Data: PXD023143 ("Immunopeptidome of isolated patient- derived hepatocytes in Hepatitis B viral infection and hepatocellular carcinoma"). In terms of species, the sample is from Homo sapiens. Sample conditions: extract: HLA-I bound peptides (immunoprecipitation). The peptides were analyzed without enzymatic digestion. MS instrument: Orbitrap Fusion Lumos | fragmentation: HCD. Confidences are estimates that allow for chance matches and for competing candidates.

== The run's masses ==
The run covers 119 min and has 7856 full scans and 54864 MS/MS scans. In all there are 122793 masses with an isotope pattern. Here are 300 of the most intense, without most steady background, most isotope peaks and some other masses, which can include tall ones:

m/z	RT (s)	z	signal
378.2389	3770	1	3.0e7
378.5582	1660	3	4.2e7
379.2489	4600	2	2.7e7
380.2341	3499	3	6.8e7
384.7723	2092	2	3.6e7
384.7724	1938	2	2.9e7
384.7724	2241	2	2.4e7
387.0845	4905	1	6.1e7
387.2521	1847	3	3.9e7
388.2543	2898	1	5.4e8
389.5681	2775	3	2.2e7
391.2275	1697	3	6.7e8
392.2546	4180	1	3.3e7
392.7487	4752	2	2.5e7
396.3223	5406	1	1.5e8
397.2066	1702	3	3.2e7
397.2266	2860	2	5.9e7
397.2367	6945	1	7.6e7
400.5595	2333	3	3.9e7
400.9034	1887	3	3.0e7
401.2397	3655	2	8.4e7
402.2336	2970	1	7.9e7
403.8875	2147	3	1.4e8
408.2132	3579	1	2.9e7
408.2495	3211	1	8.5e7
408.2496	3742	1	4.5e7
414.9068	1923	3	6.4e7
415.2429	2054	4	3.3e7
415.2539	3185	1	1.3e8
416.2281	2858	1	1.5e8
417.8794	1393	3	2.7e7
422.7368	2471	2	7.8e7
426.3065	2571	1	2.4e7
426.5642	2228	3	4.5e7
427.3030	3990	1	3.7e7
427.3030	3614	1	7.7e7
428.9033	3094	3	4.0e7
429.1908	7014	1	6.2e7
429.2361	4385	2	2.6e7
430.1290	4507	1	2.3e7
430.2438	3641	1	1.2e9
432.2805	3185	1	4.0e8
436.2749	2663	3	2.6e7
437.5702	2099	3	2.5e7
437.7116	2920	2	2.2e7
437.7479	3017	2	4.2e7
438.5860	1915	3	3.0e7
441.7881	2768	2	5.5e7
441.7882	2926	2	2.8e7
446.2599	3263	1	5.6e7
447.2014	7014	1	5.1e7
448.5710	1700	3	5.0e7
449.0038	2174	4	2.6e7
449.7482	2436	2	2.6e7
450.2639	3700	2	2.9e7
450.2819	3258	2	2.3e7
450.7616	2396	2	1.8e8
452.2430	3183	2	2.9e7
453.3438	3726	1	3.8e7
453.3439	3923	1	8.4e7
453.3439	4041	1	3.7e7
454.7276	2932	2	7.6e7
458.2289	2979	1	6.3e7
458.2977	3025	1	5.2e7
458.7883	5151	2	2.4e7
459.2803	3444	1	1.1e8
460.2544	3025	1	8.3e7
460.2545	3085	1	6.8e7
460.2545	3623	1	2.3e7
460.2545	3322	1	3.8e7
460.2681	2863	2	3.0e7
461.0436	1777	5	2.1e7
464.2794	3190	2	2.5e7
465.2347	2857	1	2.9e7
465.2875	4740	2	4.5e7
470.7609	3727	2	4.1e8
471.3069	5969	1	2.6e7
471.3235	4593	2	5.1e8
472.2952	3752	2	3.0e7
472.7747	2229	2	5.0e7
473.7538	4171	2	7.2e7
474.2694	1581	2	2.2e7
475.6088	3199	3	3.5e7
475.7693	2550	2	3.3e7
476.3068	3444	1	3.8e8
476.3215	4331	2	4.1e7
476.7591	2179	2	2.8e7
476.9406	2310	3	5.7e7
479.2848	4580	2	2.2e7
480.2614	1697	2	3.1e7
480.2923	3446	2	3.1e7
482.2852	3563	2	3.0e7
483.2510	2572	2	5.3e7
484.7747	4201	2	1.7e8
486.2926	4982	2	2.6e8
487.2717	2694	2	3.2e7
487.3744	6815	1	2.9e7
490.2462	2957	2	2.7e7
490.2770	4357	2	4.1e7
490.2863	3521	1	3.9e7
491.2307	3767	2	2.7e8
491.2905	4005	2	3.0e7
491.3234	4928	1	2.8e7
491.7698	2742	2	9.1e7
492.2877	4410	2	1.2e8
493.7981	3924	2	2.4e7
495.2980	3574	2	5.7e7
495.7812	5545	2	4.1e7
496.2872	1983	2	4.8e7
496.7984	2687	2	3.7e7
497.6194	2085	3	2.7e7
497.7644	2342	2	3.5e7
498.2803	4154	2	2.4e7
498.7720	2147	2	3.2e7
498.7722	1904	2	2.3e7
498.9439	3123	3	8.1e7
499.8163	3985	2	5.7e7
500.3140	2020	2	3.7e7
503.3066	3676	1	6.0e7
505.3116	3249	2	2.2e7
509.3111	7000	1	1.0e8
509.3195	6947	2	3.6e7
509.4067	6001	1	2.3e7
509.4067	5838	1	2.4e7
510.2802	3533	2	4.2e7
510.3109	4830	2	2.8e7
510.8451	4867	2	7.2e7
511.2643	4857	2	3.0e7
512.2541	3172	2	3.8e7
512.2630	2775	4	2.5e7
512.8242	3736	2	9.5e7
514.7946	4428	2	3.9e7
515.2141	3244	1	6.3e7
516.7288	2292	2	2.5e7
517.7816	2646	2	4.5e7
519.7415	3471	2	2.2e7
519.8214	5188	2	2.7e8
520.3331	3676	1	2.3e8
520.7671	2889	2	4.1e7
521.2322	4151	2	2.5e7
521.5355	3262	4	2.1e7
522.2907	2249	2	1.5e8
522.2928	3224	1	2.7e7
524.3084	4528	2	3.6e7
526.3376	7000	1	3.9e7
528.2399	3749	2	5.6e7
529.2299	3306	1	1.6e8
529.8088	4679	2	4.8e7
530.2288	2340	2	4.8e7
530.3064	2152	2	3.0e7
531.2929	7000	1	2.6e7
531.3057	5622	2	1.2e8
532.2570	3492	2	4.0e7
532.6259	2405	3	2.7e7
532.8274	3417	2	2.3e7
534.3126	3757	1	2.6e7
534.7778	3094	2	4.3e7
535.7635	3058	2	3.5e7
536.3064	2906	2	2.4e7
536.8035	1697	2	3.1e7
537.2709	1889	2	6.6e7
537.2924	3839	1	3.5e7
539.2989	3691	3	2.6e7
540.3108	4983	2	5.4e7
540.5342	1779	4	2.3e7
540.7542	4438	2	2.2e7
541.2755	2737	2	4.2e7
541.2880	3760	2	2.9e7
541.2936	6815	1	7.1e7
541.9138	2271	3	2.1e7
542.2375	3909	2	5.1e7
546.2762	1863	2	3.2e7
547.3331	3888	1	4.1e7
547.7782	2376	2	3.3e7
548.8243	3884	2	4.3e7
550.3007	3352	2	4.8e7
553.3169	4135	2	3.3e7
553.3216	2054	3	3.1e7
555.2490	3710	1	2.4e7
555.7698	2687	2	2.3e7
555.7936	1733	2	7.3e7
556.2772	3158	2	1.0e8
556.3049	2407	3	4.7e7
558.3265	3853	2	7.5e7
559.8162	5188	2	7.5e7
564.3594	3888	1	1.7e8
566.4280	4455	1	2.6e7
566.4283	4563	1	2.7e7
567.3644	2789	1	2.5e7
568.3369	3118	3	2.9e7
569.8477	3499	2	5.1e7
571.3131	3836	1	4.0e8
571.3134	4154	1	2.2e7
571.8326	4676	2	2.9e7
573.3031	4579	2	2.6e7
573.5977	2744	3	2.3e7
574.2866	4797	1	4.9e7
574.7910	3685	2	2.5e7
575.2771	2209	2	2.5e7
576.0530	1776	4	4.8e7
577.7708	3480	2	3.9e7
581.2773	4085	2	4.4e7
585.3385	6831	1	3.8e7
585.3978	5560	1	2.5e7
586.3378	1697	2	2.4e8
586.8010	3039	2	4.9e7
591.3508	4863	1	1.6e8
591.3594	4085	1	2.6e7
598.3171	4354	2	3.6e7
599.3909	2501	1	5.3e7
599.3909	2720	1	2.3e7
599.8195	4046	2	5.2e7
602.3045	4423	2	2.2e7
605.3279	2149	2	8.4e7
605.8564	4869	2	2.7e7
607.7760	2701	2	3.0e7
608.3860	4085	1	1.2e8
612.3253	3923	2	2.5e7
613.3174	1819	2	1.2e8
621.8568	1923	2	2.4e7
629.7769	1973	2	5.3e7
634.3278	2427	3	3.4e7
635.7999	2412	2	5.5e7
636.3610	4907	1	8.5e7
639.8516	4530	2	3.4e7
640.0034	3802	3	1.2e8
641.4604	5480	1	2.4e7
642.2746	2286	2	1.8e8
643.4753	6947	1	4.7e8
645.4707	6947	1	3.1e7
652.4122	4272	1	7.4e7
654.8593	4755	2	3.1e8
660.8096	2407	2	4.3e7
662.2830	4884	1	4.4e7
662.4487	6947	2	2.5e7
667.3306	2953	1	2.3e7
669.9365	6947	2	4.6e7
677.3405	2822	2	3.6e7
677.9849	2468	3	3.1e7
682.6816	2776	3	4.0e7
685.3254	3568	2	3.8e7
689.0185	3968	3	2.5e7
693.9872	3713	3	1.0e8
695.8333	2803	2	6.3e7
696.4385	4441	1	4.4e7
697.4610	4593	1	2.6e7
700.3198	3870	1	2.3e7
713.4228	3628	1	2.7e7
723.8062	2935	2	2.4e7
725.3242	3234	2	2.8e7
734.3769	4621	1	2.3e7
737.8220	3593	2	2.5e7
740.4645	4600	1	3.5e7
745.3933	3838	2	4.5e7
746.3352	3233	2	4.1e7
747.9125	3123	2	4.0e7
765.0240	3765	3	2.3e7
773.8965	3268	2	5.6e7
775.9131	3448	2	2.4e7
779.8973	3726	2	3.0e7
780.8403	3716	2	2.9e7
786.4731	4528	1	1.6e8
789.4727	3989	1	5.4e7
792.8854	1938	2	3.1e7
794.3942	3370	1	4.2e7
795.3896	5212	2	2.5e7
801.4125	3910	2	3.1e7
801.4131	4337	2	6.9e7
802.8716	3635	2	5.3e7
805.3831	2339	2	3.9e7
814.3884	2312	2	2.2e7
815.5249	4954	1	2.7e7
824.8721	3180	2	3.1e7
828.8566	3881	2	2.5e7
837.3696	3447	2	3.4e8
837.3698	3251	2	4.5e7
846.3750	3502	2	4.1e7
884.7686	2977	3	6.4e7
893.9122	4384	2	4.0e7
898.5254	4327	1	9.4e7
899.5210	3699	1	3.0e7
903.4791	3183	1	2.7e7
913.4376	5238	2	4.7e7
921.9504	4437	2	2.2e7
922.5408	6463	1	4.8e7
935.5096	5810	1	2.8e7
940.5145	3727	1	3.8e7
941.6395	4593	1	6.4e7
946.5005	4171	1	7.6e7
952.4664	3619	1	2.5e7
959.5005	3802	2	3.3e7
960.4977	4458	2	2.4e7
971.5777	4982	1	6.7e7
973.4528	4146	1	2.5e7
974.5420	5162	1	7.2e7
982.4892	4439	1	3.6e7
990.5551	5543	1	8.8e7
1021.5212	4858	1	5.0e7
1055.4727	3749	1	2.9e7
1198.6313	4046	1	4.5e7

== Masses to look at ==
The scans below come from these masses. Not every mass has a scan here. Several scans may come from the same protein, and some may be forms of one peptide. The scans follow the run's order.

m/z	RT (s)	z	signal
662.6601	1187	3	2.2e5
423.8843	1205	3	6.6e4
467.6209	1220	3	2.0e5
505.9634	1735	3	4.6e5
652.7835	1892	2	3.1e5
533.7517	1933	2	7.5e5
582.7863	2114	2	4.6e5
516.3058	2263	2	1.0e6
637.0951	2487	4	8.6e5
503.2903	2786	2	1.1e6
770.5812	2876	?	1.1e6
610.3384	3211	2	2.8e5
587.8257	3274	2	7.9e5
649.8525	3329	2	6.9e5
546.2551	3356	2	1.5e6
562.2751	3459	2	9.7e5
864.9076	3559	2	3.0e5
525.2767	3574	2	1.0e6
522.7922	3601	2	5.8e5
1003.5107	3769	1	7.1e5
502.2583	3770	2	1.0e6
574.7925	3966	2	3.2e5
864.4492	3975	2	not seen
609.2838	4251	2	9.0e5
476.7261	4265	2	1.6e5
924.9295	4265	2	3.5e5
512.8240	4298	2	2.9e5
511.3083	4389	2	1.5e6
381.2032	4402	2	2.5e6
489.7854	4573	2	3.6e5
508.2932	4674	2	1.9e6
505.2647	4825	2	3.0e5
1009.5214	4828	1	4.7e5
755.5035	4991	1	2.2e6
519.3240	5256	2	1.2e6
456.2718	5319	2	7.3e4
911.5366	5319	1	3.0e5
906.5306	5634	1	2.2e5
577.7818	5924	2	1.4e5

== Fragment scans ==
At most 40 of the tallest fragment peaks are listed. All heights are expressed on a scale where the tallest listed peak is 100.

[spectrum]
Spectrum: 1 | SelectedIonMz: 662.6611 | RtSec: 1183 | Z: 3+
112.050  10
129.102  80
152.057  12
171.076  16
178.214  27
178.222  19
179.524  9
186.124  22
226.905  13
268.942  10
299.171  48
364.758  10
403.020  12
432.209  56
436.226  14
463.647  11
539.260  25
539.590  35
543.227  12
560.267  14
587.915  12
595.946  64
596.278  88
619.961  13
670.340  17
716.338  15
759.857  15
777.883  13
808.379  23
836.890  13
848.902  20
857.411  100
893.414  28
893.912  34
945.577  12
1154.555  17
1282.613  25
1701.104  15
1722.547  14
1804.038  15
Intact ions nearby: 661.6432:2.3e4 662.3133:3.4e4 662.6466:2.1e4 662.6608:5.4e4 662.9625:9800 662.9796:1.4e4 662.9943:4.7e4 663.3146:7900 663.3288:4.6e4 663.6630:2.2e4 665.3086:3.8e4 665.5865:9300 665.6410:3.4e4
Proposed peptide: no confident match

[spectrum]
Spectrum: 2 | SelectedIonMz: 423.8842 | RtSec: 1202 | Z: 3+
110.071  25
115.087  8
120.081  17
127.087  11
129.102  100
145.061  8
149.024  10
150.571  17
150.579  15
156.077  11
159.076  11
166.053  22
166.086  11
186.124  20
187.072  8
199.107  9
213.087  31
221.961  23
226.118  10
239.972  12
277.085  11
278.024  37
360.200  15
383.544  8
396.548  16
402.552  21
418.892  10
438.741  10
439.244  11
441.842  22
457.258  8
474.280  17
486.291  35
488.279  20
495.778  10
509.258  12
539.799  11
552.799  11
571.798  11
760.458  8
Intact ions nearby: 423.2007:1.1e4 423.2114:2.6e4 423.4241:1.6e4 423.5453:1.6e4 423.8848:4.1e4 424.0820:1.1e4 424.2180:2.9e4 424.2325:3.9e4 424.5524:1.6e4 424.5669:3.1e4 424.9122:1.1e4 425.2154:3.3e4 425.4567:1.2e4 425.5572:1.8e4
Proposed peptide: GSAHRPKAAVEM[+15.9949]
Confidence in the match: probable, 90%
Source protein: Solute carrier family 2, facilitated glucose transporter member 2 (SLC2A2, P11168)
Annotation: 110.07 H immonium, 145.06 b2, 166.05 y1, 277.09 y2-H2O, 402.55 p-CH4SO+++, 438.74 b9++, 439.24 b9++ 13C, 488.28 b10++, 509.26 b5, 552.80 b11++

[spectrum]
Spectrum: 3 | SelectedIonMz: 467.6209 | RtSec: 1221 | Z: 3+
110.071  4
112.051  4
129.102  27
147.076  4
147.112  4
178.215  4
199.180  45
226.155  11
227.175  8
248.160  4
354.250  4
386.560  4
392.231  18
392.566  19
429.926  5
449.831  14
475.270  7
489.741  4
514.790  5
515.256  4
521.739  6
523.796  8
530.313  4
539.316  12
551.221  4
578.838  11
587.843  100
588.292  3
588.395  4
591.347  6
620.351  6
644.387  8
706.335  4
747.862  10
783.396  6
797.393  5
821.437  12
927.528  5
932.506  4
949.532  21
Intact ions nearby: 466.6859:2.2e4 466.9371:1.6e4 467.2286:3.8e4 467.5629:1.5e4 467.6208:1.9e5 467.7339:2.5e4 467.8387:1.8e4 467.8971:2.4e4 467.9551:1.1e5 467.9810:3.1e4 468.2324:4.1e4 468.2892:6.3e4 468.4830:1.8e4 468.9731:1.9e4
Proposed peptide: LLPKKTESQKTK
Confidence in the match: confident, 99%
Source protein: Histone H2A.J (H2AJ, Q9BTM1)
Annotation: 129.10 y1-H2O, 147.11 y1, 199.18 a2, 226.16 internal-PK, 227.18 b2, 248.16 y2, 354.25 internal-PKK, 392.23 y10+++, 392.57 y10+++ 13C, 429.93 y11+++, 475.27 y8++, 530.31 y9-H2O++, 539.32 y9++, 578.84 y10-H2O++, 587.84 y10++, 591.35 y5, 644.39 y11++, 821.44 y7, 932.51 y8-NH3, 949.53 y8

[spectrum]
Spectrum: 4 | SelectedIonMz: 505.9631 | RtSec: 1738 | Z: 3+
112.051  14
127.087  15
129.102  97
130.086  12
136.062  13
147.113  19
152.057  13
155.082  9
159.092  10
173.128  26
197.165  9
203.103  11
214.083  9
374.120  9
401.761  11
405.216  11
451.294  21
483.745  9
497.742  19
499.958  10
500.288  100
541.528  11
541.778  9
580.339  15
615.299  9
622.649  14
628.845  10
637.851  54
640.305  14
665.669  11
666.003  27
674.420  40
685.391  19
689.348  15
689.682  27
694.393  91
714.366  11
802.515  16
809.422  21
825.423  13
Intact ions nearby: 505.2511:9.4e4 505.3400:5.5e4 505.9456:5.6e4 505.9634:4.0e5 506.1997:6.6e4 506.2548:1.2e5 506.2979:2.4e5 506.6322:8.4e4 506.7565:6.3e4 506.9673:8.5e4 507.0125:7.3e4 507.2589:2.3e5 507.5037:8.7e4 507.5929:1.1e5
Proposed peptide: KLDEEVKAKQSLK
Confidence in the match: confident, 99%
Source protein: Solute carrier family 2, facilitated glucose transporter member 2 (SLC2A2, P11168)
Annotation: 129.10 y1-H2O, 130.09 y1-NH3, 147.11 y1, 374.12 internal-DEE, 401.76 y7++, 451.29 y8++, 499.96 p-H2O+++, 500.29 p-NH3+++, 580.34 y10++, 615.30 b5, 628.85 b11++, 637.85 y11++, 674.42 y6, 685.39 b12++, 694.39 y12++, 714.37 b6, 802.52 y7

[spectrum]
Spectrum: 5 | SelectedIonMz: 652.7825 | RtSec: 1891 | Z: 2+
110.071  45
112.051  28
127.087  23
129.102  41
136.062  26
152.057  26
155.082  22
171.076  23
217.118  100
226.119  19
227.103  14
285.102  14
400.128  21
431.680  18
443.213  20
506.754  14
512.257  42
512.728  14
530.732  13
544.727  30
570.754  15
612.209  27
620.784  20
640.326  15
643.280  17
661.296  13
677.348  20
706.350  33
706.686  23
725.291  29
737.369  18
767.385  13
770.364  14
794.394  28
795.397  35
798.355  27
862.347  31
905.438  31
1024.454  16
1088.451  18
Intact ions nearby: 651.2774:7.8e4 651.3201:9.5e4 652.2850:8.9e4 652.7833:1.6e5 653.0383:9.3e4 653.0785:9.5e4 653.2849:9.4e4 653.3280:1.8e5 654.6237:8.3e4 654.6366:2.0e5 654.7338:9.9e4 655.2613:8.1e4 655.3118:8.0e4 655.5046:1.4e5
Proposed peptide: HM[+15.9949]DPDIHPEPT
Confidence in the match: confident, 99%
Source protein: 7-alpha-hydroxycholest-4-en-3-one 12-alpha-hydroxylase (CYP8B1, Q9UNU6)
Annotation: 110.07 H immonium, 217.12 y2, 285.10 b2, 400.13 b3, 431.68 b7++, 443.21 y4, 544.73 b9++, 612.21 b5, 620.78 p-CH4SO++, 661.30 b6-CH4SO, 725.29 b6, 798.36 b7-CH4SO, 862.35 b7, 905.44 y8, 1024.45 b9-CH4SO, 1088.45 b9

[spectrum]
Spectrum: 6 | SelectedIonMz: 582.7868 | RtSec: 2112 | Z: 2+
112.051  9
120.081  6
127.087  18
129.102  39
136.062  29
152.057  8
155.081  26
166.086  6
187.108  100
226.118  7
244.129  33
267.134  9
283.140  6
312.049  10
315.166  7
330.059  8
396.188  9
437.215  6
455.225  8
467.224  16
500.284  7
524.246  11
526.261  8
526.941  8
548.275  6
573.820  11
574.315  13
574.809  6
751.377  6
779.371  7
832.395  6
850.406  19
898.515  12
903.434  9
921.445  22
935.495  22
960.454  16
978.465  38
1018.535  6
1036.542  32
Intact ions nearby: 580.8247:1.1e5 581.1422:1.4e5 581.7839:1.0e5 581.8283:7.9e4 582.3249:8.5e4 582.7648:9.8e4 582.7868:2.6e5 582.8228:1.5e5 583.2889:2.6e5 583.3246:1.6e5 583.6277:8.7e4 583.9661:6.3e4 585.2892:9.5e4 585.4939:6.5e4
Proposed peptide: PGPASASGPGAAGPA
Confidence in the match: probable, 90%
Source protein: Dystrophia myotonica WD repeat-containing protein (DMWD, Q09019)
Annotation: 127.09 a2, 155.08 b2, 187.11 y2, 226.12 y3-H2O, 244.13 y3, 283.14 internal-GPGA, 315.17 y4, 751.38 a10, 779.37 b10, 832.40 b11-H2O, 850.41 b11, 903.43 b12-H2O, 921.45 b12, 960.45 b13-H2O, 978.47 b13

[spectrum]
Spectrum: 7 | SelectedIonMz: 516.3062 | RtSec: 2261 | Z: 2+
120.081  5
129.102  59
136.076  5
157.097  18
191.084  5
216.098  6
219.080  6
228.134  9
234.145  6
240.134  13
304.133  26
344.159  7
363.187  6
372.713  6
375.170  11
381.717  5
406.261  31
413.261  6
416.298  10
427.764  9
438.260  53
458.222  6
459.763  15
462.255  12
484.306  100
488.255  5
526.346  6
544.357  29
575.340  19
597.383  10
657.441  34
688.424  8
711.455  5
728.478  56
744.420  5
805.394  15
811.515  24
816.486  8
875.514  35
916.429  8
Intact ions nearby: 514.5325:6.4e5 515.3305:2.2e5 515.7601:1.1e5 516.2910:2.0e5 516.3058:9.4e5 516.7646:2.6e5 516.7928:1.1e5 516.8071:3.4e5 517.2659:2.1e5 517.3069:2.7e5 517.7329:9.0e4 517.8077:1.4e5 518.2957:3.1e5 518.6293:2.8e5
Proposed peptide: GVM[+15.9949]ALQRKL
Confidence in the match: confident, 99%
Source protein: Spectrin beta chain, non-erythrocytic 1 (SPTBN1, Q01082)
Annotation: 129.10 a2, 157.10 b2, 191.08 internal-M[+15.9949]A-CO, 219.08 internal-M[+15.9949]A, 240.13 b3-CH4SO, 304.13 b3, 375.17 b4, 406.26 y7-CH4SO++, 413.26 internal-QRK, 416.30 y3, 438.26 y7++, 484.31 p-CH4SO++, 488.26 b5, 526.35 y4-H2O, 544.36 y4, 657.44 y5, 711.46 y6-NH3, 728.48 y6, 811.52 y7-CH4SO, 875.51 y7

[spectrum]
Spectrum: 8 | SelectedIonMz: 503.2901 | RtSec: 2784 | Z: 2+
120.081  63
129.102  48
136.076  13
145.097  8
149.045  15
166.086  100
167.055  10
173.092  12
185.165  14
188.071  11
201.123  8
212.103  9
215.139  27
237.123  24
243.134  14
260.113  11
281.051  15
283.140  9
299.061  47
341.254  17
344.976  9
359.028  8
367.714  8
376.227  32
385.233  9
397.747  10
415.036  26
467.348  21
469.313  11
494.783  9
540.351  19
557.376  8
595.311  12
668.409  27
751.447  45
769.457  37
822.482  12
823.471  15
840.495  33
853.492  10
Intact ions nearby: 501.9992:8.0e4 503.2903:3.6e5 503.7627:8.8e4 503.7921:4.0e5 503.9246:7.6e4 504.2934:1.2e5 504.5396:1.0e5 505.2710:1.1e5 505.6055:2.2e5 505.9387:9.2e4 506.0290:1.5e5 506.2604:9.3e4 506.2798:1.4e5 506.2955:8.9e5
Proposed peptide: KVIQAQTAF
Confidence in the match: confident, 99%
Source protein: Syntenin-1 (SDCBP, O00560)
Annotation: 120.08 F immonium, 145.10 internal-TA-CO, 166.09 y1, 173.09 internal-TA, 237.12 y2, 341.25 b3, 376.23 b7-H2O++, 385.23 b7++, 469.31 b4, 540.35 b5, 668.41 b6, 751.45 b7-H2O, 769.46 b7, 822.48 b8-H2O, 823.47 b8-NH3, 840.50 b8

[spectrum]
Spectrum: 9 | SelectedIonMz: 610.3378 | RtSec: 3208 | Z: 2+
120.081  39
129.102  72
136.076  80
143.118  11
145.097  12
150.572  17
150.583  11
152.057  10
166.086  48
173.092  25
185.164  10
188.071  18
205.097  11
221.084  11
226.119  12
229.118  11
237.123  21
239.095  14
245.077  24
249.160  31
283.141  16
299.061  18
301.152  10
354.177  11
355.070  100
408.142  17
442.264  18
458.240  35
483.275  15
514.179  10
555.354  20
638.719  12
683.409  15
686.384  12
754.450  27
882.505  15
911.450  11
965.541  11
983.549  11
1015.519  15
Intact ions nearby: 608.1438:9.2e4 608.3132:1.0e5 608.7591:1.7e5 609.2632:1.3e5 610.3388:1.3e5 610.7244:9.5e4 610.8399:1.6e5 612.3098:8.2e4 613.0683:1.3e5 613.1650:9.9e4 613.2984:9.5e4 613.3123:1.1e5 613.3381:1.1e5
Relative to scan 8, this peptide measures about 214.10 Da heavier. Shared peaks include scan 8's y1 and y2. Shifted by that mass: scan 8's b3 to 555.35 (b5 here), b4 to 683.41 (b6 here), b5 to 754.45 (b7 here), b6 to 882.51 (b8 here), b7 to 983.55 (b9 here).
Proposed peptide: VDKVIQAQTAF
Confidence in the match: confident, 99%
Source protein: Syntenin-1 (SDCBP, O00560)
Annotation: 120.08 F immonium, 166.09 y1, 237.12 y2, 283.14 internal-AQT-H2O, 301.15 internal-AQT, 442.26 b4, 483.28 b9-H2O++, 555.35 b5, 683.41 b6, 754.45 b7, 882.51 b8, 965.54 b9-H2O, 983.55 b9

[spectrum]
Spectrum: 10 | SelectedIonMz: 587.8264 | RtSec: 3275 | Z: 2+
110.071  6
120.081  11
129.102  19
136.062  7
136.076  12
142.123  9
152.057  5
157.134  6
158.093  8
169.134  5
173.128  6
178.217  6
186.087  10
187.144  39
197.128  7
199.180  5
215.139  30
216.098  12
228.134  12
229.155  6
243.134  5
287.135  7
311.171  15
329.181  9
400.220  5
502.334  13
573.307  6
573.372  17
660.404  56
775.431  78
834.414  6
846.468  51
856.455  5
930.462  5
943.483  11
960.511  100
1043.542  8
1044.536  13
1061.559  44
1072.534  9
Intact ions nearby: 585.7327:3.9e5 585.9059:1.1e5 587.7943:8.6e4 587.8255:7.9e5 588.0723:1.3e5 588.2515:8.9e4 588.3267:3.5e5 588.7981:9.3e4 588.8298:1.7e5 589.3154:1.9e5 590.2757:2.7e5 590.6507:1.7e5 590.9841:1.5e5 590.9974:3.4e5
Proposed peptide: ITNADSATRLL
Confidence in the match: confident, 99%
Source protein: Stomatin (STOM, P27105)
Annotation: 158.09 internal-NA-CO, 186.09 internal-NA, 187.14 a2, 197.13 b2-H2O, 215.14 b2, 216.10 internal-TN, 287.14 internal-TNA, 311.17 b3-H2O, 329.18 b3, 400.22 b4, 502.33 y4, 573.37 y5, 660.40 y6, 775.43 y7, 846.47 y8, 930.46 b9, 943.48 y9-NH3, 960.51 y9, 1043.54 b10, 1044.54 y10-NH3, 1061.56 y10

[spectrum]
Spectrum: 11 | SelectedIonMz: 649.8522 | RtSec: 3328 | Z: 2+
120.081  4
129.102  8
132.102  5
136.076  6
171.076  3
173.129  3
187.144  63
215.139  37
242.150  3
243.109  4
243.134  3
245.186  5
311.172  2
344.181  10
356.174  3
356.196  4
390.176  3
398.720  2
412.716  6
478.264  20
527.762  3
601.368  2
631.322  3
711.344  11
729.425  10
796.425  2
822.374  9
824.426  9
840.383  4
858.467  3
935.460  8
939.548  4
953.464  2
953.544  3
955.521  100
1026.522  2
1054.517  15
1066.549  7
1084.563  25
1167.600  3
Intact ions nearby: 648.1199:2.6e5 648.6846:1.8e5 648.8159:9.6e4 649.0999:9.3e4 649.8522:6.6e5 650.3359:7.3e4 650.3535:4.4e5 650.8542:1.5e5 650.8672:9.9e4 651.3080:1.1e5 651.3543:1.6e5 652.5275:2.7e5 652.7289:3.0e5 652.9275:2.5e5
Proposed peptide: TLEPEQRAEII
Confidence in the match: confident, 99%
Source protein: Delta-1-pyrroline-5-carboxylate synthase (ALDH18A1, P54886)
Annotation: 132.10 y1, 187.14 a2, 215.14 b2, 243.13 internal-LE, 245.19 y2, 344.18 b3, 478.26 y8++, 527.76 b9++, 601.37 y5, 711.34 internal-PEQRAE, 729.43 y6, 858.47 y7, 955.52 y8, 1026.52 a9, 1054.52 b9, 1066.55 y9-H2O, 1084.56 y9, 1167.60 b10

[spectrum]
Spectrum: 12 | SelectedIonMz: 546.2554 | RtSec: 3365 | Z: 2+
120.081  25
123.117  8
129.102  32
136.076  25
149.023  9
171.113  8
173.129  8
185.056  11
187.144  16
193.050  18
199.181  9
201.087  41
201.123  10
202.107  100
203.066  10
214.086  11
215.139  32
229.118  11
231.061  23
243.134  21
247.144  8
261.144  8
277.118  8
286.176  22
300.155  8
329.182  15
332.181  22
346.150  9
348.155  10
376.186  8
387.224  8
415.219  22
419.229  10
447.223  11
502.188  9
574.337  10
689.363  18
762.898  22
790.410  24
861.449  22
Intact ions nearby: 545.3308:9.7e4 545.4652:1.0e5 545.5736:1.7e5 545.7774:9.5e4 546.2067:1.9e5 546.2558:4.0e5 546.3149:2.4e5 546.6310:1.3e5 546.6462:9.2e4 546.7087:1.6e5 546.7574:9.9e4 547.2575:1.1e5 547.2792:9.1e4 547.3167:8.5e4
Proposed peptide: DDATDAWGIK
Confidence in the match: probable, 90%
Source protein: Stomatin (STOM, P27105)
Annotation: 129.10 y1-H2O, 203.07 a2, 231.06 b2, 574.34 y5, 689.36 y6, 790.41 y7, 861.45 y8

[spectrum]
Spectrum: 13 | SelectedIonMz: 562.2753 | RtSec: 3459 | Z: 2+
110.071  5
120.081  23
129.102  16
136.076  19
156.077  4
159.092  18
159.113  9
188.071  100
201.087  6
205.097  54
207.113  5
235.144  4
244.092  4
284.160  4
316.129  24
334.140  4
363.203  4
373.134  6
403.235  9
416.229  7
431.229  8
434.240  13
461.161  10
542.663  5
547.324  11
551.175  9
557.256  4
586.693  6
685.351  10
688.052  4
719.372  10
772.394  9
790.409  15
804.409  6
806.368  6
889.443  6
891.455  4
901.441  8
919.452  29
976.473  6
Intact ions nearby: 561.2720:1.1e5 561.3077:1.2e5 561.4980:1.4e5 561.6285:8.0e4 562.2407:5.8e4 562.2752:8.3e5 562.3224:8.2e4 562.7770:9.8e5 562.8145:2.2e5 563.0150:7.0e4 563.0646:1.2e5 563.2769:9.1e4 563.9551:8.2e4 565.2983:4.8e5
Proposed peptide: FSKAIGDAEW
Confidence in the match: confident, 99%
Source protein: Transcription initiation factor IIA subunit 1 (GTF2A1, P52655)
Annotation: 120.08 F immonium, 159.09 W immonium, 201.09 internal-AE, 205.10 y1, 207.11 a2, 244.09 internal-GDA, 316.13 y2-H2O, 334.14 y2, 363.20 b3, 373.13 internal-GDAE, 416.23 b4-H2O, 434.24 b4, 547.32 b5, 719.37 b7, 772.39 b8-H2O, 790.41 b8, 889.44 y8, 891.46 a9, 901.44 b9-H2O, 919.45 b9, 976.47 y9

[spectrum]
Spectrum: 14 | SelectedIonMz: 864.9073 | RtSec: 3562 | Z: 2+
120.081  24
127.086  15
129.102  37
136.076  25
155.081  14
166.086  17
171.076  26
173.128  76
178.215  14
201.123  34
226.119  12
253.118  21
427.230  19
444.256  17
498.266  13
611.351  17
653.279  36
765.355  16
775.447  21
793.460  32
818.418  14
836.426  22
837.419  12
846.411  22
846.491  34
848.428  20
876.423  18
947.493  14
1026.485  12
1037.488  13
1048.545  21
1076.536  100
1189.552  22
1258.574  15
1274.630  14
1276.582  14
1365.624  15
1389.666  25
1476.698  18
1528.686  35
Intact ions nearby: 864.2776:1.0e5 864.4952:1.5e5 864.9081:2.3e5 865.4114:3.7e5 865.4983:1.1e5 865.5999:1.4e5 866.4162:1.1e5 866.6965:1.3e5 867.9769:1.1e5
Proposed peptide: TVYDNVRVEPTDSSF
Confidence in the match: confident, 99%
Source protein: Hydroxyacid-oxoacid transhydrogenase, mitochondrial (ADHFE1, Q8IWW8)
Annotation: 120.08 F immonium, 136.08 Y immonium, 166.09 y1, 173.13 a2, 201.12 b2, 253.12 y2, 653.28 y6, 848.43 b7, 947.49 b8, 1037.49 y9, 1048.55 a9, 1076.54 b9, 1274.63 b11, 1365.62 y12, 1389.67 b12, 1476.70 b13, 1528.69 y13

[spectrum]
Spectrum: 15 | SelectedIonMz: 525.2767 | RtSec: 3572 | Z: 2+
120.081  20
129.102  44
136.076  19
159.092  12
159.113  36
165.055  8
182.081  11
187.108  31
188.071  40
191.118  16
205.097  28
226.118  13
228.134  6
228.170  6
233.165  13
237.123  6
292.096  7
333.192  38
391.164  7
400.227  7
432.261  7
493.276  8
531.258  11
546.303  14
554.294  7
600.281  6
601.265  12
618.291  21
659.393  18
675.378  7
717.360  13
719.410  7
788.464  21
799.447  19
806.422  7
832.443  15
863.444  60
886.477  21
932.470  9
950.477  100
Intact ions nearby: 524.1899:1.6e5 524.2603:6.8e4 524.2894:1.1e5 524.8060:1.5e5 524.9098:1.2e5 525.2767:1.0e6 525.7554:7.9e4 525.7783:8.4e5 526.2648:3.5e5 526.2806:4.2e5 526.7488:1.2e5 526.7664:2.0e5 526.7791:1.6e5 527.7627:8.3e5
Proposed peptide: VSGM[+15.9949]LNVKW
Confidence in the match: confident, 99%
Source protein: Translocon-associated protein subunit beta (SSR2, P43308)
Annotation: 159.09 W immonium, 159.11 a2, 187.11 b2, 205.10 y1, 226.12 b3-H2O, 228.13 internal-LN, 228.17 internal-VK, 292.10 internal-SGM[+15.9949], 333.19 y2, 391.16 b4, 432.26 y3, 493.28 p-CH4SO++, 546.30 y4, 554.29 b6-CH4SO, 600.28 b6-H2O, 601.27 b6-NH3, 618.29 b6, 659.39 y5, 717.36 b7, 799.45 y7-CH4SO, 806.42 y6, 863.44 y7, 886.48 y8-CH4SO, 932.47 y8-H2O, 950.48 y8

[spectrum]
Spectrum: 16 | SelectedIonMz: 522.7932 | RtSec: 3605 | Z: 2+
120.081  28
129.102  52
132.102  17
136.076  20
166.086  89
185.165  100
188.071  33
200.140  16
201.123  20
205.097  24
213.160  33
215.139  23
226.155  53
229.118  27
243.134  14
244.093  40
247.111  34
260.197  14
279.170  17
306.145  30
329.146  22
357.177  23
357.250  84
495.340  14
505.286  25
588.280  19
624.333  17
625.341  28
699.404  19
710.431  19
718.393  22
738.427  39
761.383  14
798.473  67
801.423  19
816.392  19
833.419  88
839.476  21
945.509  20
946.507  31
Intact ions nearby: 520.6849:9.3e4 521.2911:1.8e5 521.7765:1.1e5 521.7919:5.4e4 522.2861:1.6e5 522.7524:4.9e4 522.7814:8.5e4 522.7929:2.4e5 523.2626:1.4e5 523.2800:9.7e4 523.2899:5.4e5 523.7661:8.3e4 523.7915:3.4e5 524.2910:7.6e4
Proposed peptide: VM[+15.9949]VDNIPKL
Confidence in the match: confident, 99%
Source protein: Exocyst complex component 6B (EXOC6B, Q9Y2D4)
Annotation: 132.10 y1, 247.11 b2, 260.20 y2, 357.25 y3, 624.33 b6-CH4SO, 699.40 y6, 798.47 y7, 945.51 y8

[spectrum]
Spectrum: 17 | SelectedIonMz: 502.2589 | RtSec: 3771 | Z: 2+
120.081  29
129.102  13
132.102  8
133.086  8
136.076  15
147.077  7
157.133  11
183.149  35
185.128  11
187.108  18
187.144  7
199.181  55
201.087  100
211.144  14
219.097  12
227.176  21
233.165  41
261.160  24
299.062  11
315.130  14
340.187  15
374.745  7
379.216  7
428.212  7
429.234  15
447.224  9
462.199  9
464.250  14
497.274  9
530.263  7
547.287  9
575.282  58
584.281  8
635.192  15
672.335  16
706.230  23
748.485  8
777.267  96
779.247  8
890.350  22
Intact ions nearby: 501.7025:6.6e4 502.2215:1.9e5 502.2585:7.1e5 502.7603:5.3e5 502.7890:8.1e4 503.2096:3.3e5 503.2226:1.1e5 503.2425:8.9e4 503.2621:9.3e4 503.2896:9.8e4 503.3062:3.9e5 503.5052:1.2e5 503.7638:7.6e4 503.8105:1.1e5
Proposed peptide: FLADQPIEA
Confidence in the match: confident, 99%
Source protein: Utrophin (UTRN, P46939)
Annotation: 120.08 F immonium, 201.09 y2-H2O, 219.10 y2, 233.17 a2, 261.16 b2, 315.13 internal-ADQ, 340.19 internal-PIE, 428.21 internal-LADQ, 429.23 y4, 447.22 b4, 547.29 a5, 575.28 b5, 672.34 b6

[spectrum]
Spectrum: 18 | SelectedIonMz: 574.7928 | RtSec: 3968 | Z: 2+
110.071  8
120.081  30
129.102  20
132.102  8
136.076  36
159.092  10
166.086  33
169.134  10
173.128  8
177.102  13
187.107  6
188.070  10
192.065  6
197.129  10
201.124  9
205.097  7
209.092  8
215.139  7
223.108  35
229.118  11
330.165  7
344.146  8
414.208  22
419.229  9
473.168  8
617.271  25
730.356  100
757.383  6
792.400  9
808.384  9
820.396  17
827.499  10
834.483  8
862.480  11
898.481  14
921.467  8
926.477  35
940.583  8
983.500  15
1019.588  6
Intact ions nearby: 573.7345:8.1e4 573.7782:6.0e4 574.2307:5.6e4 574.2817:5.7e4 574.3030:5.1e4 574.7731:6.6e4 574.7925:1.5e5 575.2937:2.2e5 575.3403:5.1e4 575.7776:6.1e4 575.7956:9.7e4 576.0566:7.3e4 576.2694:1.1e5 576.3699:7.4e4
Proposed peptide: M[+15.9949]TRPDLPVGF
Confidence in the match: confident, 99%
Source protein: Coagulation factor XIII A chain (F13A1, P00488)
Annotation: 120.08 F immonium, 166.09 y1, 169.13 internal-PV-CO, 197.13 internal-PV, 201.12 internal-DL-CO, 205.10 y2-H2O, 223.11 y2, 229.12 internal-DL, 414.21 b7++, 419.23 y4, 617.27 b5, 730.36 b6, 862.48 b8-CH4SO, 898.48 a8, 926.48 b8, 983.50 b9

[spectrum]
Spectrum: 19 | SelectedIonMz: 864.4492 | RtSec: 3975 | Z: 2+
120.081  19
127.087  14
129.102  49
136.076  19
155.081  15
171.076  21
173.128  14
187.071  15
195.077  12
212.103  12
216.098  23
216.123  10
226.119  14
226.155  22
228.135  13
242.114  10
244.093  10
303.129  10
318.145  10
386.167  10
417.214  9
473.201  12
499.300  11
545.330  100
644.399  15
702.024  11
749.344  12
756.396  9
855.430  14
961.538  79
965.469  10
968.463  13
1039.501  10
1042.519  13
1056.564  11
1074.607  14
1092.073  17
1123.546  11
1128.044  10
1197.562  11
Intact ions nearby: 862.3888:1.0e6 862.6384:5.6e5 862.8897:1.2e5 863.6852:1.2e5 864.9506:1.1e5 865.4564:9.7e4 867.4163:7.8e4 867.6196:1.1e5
Proposed peptide: SQSTSYLPGYVPKTSL
Confidence in the match: probable, 90%
Source protein: Large ribosomal subunit protein bL21m (MRPL21, Q7Z2W9)
Annotation: 127.09 internal-PG-CO, 136.08 Y immonium, 155.08 internal-PG, 216.10 b2, 226.16 internal-PK, 303.13 b3, 318.15 internal-PGY, 386.17 b4-H2O, 417.21 internal-PGYV, 473.20 b5-H2O, 545.33 y5, 644.40 y6, 749.34 b7-H2O, 961.54 y9, 1074.61 y10

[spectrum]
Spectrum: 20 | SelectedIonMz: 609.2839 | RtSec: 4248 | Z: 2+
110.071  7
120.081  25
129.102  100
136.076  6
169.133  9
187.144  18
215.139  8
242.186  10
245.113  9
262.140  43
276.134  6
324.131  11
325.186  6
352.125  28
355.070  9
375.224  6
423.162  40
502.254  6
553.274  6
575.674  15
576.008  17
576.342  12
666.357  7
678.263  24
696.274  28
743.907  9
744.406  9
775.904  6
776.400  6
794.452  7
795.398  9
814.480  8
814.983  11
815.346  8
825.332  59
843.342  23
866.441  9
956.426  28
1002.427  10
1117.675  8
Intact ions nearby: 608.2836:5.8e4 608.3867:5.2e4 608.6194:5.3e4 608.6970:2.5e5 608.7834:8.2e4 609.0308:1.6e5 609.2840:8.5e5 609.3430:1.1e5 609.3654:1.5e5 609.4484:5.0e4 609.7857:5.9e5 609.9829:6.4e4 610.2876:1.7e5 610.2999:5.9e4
Proposed peptide: [+42.0106]-GDHAWSFLKD
Confidence in the match: confident, 99%
Source protein: ADP/ATP translocase 1 (SLC25A4, P12235)
Annotation: 110.07 H immonium, 120.08 F immonium, 242.19 internal-LK, 245.11 y2-NH3, 262.14 y2, 324.13 a3, 352.13 b3, 375.22 y3, 423.16 b4, 502.25 y8++, 678.26 b6-H2O, 696.27 b6, 795.40 y6, 815.35 a7, 825.33 b7-H2O, 843.34 b7, 866.44 y7, 956.43 b8
Probable co-eluting peptide: VPPVQVSPLIKLGRYSA (3+, m/z 608.70): 553.27 y5, 666.36 y6, 794.45 y7, 1117.68 y10

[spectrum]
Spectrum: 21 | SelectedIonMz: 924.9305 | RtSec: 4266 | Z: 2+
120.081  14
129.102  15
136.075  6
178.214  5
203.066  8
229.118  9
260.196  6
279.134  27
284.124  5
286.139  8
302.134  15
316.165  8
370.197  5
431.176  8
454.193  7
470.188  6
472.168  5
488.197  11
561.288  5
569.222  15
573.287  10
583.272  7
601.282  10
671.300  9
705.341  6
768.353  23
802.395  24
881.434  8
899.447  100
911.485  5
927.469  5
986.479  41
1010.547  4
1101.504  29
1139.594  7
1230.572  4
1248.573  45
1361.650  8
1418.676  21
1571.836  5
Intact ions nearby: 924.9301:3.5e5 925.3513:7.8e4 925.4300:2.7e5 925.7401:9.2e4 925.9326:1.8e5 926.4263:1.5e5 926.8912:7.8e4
Proposed peptide: SDVEGLFDSPPGSDDAKL
Confidence in the match: confident, 99%
Source protein: Delta-1-pyrroline-5-carboxylate synthase (ALDH18A1, P54886)
Annotation: 120.08 F immonium, 203.07 b2, 229.12 internal-VE, 260.20 y2, 284.12 b3-H2O, 286.14 internal-VEG, 302.13 b3, 431.18 b4, 454.19 internal-PPGSD, 470.19 b5-H2O, 472.17 internal-PGSDD, 488.20 b5, 561.29 y5, 569.22 internal-PPGSDD, 573.29 a6, 583.27 b6-H2O, 601.28 b6, 705.34 y7, 802.40 y8, 881.43 y9-H2O, 899.45 y9, 986.48 y10, 1101.50 y11, 1230.57 y12-H2O, 1248.57 y12, 1361.65 y13, 1418.68 y14

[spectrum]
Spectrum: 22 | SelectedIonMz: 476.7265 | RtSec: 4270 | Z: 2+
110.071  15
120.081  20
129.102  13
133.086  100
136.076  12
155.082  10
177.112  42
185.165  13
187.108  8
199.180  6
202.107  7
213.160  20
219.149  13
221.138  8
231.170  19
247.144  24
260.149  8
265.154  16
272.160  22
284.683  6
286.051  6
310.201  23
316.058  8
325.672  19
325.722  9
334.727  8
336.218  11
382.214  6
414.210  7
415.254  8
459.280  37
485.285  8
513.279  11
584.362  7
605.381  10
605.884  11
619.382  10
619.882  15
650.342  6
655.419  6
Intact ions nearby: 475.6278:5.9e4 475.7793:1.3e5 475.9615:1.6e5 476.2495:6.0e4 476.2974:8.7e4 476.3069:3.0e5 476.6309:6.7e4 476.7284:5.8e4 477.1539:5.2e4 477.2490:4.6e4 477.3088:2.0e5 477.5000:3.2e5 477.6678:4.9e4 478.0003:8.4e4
Proposed peptide: no confident match

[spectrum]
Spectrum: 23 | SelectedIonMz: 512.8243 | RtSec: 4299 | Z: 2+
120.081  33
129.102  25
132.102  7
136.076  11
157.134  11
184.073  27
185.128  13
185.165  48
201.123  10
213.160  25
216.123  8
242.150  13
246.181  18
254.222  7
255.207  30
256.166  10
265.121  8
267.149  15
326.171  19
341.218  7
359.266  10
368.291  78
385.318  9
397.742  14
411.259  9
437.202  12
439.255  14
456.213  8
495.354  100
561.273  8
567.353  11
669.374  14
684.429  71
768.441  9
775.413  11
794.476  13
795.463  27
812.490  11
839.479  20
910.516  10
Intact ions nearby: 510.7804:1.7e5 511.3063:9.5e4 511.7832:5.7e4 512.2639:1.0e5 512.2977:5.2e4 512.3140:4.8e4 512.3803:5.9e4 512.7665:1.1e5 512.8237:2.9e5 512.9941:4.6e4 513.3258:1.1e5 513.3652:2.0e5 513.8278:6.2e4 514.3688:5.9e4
Proposed peptide: VLQPLDIKV
Confidence in the match: confident, 99%
Source protein: D-amino-acid oxidase (DAO, P14920)
Annotation: 185.17 a2, 213.16 b2, 246.18 y2, 326.17 internal-PLD, 341.22 b3, 359.27 y3, 397.74 y7-H2O++, 439.26 internal-PLDI, 567.35 internal-PLDIK, 684.43 y6, 794.48 y7-H2O, 795.46 y7-NH3, 812.49 y7
Probable co-eluting peptide: IAAVIARFY (2+, m/z 512.30): 185.13 b2, 256.17 b3, 669.37 y5, 768.44 y6, 839.48 y7, 910.52 y8

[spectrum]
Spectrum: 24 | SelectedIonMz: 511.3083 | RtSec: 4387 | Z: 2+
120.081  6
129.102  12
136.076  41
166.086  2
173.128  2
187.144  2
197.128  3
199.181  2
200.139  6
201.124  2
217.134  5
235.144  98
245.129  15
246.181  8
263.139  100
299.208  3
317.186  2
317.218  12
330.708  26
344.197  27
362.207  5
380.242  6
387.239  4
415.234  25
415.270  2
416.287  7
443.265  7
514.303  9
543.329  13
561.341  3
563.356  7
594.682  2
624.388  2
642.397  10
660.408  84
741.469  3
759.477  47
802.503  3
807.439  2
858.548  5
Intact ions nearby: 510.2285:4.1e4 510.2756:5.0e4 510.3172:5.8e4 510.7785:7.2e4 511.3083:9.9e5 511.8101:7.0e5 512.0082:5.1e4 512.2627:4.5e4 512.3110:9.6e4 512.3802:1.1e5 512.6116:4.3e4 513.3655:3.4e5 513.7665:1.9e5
Proposed peptide: YVVPFVAKV
Confidence in the match: confident, 99%
Source protein: CCR4-NOT transcription complex subunit 1 (CNOT1, A5YKK6)
Annotation: 120.08 F immonium, 136.08 Y immonium, 197.13 internal-VP, 200.14 internal-AK, 235.14 a2, 245.13 b2-H2O, 246.18 y2, 263.14 b2, 299.21 y3-H2O, 317.22 y3, 330.71 y6++, 344.20 b3-H2O, 362.21 b3, 380.24 y7++, 415.23 internal-PFVA, 416.29 y4, 443.27 internal-VVPF, 543.33 internal-PFVAK, 563.36 y5, 660.41 y6, 759.48 y7, 858.55 y8

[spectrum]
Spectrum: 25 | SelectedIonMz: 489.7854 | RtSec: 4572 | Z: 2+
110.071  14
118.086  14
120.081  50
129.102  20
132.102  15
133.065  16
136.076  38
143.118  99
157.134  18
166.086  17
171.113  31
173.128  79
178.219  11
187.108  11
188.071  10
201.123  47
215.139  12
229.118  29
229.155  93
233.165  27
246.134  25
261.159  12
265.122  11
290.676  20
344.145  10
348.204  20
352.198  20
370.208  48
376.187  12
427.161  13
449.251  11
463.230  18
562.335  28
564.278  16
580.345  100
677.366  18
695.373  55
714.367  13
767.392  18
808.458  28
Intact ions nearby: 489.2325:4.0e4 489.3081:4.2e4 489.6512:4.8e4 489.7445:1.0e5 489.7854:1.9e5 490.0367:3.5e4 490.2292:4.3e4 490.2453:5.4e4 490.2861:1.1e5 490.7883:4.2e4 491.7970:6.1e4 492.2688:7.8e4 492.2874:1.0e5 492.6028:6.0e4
Proposed peptide: GLIDPLHTL
Confidence in the match: confident, 99%
Source protein: Hydroxyacid-oxoacid transhydrogenase, mitochondrial (ADHFE1, Q8IWW8)
Annotation: 110.07 H immonium, 132.10 y1, 143.12 a2, 171.11 b2, 201.12 internal-ID-CO, 215.14 y2-H2O, 229.12 internal-ID, 290.68 y5++, 348.20 internal-PLH, 352.20 y3-H2O, 370.21 y3, 449.25 internal-PLHT, 463.23 internal-DPLH, 562.34 y5-H2O, 580.35 y5, 677.37 y6-H2O, 695.37 y6, 808.46 y7

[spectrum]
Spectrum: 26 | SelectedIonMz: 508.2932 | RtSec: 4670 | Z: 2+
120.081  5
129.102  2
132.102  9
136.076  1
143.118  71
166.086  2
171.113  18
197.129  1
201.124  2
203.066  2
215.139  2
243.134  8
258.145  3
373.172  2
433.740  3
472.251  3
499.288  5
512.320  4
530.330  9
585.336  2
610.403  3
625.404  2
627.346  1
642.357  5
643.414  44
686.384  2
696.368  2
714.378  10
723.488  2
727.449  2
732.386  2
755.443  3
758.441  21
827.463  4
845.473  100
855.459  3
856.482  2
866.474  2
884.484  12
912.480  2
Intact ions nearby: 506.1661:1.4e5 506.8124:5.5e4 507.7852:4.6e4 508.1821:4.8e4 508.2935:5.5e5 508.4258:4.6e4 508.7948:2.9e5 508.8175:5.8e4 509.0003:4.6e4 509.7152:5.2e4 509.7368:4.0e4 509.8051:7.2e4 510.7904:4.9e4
Proposed peptide: GLSDLRLEL
Confidence in the match: confident, 99%
Source protein: Exocyst complex component 4 (EXOC4, Q96A65)
Annotation: 132.10 y1, 143.12 a2, 171.11 b2, 201.12 internal-LS, 203.07 internal-SD, 243.13 y2-H2O, 258.15 b3, 373.17 b4, 433.74 b8-H2O++, 472.25 internal-SDLR, 499.29 p-H2O++, 512.32 y4-H2O, 530.33 y4, 625.40 y5-H2O, 642.36 b6, 643.41 y5, 727.45 a7, 755.44 b7, 758.44 y6, 827.46 y7-H2O, 845.47 y7, 866.47 b8-H2O, 884.48 b8

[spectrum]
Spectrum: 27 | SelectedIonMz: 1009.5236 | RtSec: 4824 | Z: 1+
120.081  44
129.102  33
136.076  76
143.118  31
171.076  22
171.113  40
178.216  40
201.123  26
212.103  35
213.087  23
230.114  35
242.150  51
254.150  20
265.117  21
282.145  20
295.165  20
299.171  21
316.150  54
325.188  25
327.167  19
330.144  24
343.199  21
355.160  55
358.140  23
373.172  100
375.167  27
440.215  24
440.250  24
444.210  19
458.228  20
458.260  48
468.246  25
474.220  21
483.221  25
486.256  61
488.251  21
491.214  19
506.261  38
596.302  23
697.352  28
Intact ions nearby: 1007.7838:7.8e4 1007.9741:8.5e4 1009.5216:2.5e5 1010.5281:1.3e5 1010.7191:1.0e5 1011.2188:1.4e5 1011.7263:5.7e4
Proposed peptide: GLSDLQTYL
Confidence in the match: confident, 98%
Source protein: Probable ATP-dependent RNA helicase DDX60-like (DDX60L, Q5H9U9)
Annotation: 136.08 Y immonium, 143.12 a2, 171.11 b2, 295.17 y2, 316.15 internal-LSD, 325.19 internal-LQT-H2O, 343.20 internal-LQT, 355.16 b4-H2O, 373.17 b4, 444.21 internal-SDLQ, 458.23 internal-DLQT, 458.26 a5, 468.25 b5-H2O, 486.26 b5, 506.26 y4-H2O, 596.30 b6-H2O, 697.35 b7-H2O

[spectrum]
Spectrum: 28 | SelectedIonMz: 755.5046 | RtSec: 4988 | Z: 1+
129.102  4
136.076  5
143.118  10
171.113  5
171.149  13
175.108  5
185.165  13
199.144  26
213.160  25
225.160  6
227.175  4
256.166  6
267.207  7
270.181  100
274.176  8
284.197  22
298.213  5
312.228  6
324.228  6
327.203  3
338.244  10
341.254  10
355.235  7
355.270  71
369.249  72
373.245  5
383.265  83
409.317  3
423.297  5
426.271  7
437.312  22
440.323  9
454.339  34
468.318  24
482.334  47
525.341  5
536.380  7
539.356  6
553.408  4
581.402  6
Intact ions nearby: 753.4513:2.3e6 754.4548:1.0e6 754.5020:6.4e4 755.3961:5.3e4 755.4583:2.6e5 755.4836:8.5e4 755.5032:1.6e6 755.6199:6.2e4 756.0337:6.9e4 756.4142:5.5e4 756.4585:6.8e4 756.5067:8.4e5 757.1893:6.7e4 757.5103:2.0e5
Proposed peptide: VLGIVVGV
Confidence in the match: confident, 99%
Source protein: CCR4-NOT transcription complex subunit 1 (CNOT1, A5YKK6)
Annotation: 143.12 internal-LG-CO, 171.11 internal-LG, 171.15 internal-VV-CO, 175.11 y2, 185.17 a2, 199.14 internal-VV, 213.16 b2, 256.17 y3-H2O, 270.18 b3, 274.18 y3, 284.20 internal-LGI, 312.23 internal-IVV, 355.24 y4-H2O, 355.27 a4, 369.25 internal-GIVV, 373.25 y4, 383.27 b4, 454.34 a5, 482.33 b5, 553.41 a6, 581.40 b6

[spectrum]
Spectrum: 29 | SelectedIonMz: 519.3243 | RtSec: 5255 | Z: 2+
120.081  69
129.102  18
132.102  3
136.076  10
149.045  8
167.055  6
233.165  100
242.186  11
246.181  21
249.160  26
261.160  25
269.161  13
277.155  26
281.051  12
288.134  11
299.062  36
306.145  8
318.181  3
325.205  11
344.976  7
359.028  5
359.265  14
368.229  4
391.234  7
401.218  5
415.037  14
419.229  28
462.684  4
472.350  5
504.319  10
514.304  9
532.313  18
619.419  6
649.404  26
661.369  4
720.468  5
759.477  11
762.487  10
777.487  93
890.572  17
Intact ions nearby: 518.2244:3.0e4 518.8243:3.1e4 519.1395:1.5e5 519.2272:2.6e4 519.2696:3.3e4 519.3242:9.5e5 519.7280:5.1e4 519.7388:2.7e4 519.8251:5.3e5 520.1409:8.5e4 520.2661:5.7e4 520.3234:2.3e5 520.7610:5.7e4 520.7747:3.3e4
Proposed peptide: FLGTFILKV
Confidence in the match: confident, 99%
Source protein: UDP-N-acetylglucosamine--dolichyl-phosphate N-acetylglucosaminephosphotransferase (DPAGT1, Q9H3H5)
Annotation: 120.08 F immonium, 233.17 a2, 242.19 internal-LK, 246.18 y2, 261.16 b2, 288.13 internal-GTF-H2O, 306.15 internal-GTF, 318.18 b3, 359.27 y3, 391.23 a4, 401.22 b4-H2O, 419.23 b4, 472.35 y4, 619.42 y5, 661.37 b6-H2O, 720.47 y6, 759.48 y7-H2O, 777.49 y7, 890.57 y8

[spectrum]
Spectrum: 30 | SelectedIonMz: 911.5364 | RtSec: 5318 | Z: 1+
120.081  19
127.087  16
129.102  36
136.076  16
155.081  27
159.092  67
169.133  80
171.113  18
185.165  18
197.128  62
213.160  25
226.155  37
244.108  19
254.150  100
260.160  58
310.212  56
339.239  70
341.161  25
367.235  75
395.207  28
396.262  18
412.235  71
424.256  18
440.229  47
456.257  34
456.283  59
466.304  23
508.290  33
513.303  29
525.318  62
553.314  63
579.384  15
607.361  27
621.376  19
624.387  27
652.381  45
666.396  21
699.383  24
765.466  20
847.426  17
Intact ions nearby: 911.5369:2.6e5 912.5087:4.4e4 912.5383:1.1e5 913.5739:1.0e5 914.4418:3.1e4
Proposed peptide: VLWGPVLGA
Confidence in the match: confident, 99%
Source protein: 7-alpha-hydroxycholest-4-en-3-one 12-alpha-hydroxylase (CYP8B1, Q9UNU6)
Annotation: 159.09 W immonium, 185.17 a2, 213.16 b2, 254.15 internal-GPV, 260.16 y3, 310.21 internal-PVL, 341.16 internal-WGP, 367.24 internal-GPVL, 440.23 internal-WGPV, 456.26 b4, 456.28 y5, 513.30 y6, 525.32 a5, 553.31 b5, 624.39 a6, 652.38 b6, 699.38 y7, 765.47 b7

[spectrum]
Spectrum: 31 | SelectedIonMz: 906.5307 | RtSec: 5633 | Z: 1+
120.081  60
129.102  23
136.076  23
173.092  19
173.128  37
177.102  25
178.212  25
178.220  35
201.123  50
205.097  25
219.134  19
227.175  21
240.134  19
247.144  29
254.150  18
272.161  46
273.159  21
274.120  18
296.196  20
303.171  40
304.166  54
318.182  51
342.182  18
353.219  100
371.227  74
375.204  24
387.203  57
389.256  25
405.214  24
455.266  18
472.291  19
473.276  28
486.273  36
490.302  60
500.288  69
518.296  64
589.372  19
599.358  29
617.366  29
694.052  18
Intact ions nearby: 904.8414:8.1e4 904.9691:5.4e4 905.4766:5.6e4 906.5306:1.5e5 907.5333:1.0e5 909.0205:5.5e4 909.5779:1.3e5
Proposed peptide: SLLGFVATV
Confidence in the match: confident, 99%
Source protein: UDP-N-acetylglucosamine--dolichyl-phosphate N-acetylglucosaminephosphotransferase (DPAGT1, Q9H3H5)
Annotation: 120.08 F immonium, 173.13 a2, 201.12 b2, 219.13 y2, 272.16 y3-H2O, 304.17 internal-GFV, 318.18 internal-LGF, 353.22 b4-H2O, 371.23 b4, 375.20 internal-GFVA, 490.30 a5, 500.29 b5-H2O, 518.30 b5, 589.37 a6, 599.36 b6-H2O, 617.37 b6

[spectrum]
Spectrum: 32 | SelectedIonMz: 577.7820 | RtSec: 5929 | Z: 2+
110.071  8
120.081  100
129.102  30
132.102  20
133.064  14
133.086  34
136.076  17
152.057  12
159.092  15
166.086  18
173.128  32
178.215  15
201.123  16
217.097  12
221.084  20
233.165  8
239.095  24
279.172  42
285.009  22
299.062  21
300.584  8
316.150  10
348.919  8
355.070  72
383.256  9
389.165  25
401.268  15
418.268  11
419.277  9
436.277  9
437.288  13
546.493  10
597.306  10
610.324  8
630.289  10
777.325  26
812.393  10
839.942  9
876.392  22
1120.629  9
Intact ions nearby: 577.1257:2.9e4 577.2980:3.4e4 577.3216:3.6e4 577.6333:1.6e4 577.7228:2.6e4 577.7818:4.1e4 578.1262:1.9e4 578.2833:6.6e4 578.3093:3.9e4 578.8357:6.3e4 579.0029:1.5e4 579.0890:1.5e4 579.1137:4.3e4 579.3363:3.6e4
Proposed peptide: SLDWQM[+15.9949]VFL
Confidence in the match: confident, 99%
Source protein: Beta-adrenergic receptor kinase 1 (GRK2, P25098)
Annotation: 120.08 F immonium, 132.10 y1, 159.09 W immonium, 173.13 a2, 201.12 b2, 279.17 y2, 316.15 b3, 630.29 b5, 777.33 b6, 812.39 b7-CH4SO, 876.39 b7

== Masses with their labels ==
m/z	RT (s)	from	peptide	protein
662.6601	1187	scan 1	unknown	-
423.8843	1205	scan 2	GSAHRPKAAVEM[+15.9949]	SLC2A2
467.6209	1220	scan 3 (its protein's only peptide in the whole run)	LLPKKTESQKTK	H2AJ (rests on one peptide)
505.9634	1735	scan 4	KLDEEVKAKQSLK	SLC2A2
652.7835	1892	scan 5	HM[+15.9949]DPDIHPEPT	CYP8B1
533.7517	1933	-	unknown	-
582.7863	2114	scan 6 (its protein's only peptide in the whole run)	PGPASASGPGAAGPA	DMWD (rests on one peptide)
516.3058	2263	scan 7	GVM[+15.9949]ALQRKL	SPTBN1
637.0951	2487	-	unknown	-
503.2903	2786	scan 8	KVIQAQTAF	SDCBP
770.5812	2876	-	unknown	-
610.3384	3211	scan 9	VDKVIQAQTAF	SDCBP
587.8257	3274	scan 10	ITNADSATRLL	STOM
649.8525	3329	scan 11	TLEPEQRAEII	ALDH18A1
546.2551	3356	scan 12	DDATDAWGIK	STOM
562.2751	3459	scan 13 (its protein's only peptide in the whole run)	FSKAIGDAEW	GTF2A1 (rests on one peptide)
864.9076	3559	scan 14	TVYDNVRVEPTDSSF	ADHFE1
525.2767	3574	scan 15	VSGM[+15.9949]LNVKW	SSR2
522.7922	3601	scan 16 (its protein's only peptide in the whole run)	VM[+15.9949]VDNIPKL	EXOC6B (rests on one peptide)
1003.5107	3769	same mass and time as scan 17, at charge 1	FLADQPIEA	UTRN
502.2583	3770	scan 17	FLADQPIEA	UTRN
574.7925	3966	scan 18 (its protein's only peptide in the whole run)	M[+15.9949]TRPDLPVGF	F13A1 (rests on one peptide)
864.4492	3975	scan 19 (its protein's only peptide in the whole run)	SQSTSYLPGYVPKTSL	MRPL21 (rests on one peptide)
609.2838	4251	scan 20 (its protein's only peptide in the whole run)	[+42.0106]-GDHAWSFLKD	SLC25A4 (rests on one peptide)
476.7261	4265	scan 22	unknown	-
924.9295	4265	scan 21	SDVEGLFDSPPGSDDAKL	ALDH18A1
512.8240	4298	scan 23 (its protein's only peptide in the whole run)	VLQPLDIKV	DAO (rests on one peptide)
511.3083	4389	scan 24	YVVPFVAKV	CNOT1
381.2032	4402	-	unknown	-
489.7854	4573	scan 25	GLIDPLHTL	ADHFE1
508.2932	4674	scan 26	GLSDLRLEL	EXOC4
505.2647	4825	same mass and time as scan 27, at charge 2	GLSDLQTYL	DDX60L
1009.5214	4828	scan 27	GLSDLQTYL	DDX60L
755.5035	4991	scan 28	VLGIVVGV	CNOT1
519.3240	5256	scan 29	FLGTFILKV	DPAGT1
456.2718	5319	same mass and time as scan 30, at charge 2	VLWGPVLGA	CYP8B1
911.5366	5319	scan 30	VLWGPVLGA	CYP8B1
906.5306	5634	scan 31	SLLGFVATV	DPAGT1
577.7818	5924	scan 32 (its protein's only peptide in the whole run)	SLDWQM[+15.9949]VFL	GRK2 (rests on one peptide)

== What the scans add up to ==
- Scans 2 and 4: 2 peptides of Solute carrier family 2, facilitated glucose transporter member 2 (SLC2A2, P11168). These scans cover residues 249-261 and 504-515 of its 524 residues.
- Scans 5 and 30: 2 peptides of 7-alpha-hydroxycholest-4-en-3-one 12-alpha-hydroxylase (CYP8B1, Q9UNU6). These scans cover residues 2-10 and 391-401 of its 501 residues.
- Scans 8 and 9: 2 peptides of Syntenin-1 (SDCBP, O00560). These scans cover residues 12-22 of its 298 residues.
- Scans 10 and 12: 2 peptides of Stomatin (STOM, P27105). These scans cover residues 136-146 and 179-188 of its 288 residues.
- Scans 11 and 21: 2 peptides of Delta-1-pyrroline-5-carboxylate synthase (ALDH18A1, P54886). These scans cover residues 266-283 and 379-389 of its 795 residues.
- Scans 14 and 25: 2 peptides of Hydroxyacid-oxoacid transhydrogenase, mitochondrial (ADHFE1, Q8IWW8). These scans cover residues 105-119 and 221-229 of its 467 residues.
- Scans 24 and 28: 2 peptides of CCR4-NOT transcription complex subunit 1 (CNOT1, A5YKK6). These scans cover residues 1234-1242 and 1966-1973 of its 2376 residues.
- Scans 29 and 31: 2 peptides of UDP-N-acetylglucosamine--dolichyl-phosphate N-acetylglucosaminephosphotransferase (DPAGT1, Q9H3H5). These scans cover residues 18-26 and 328-336 of its 408 residues.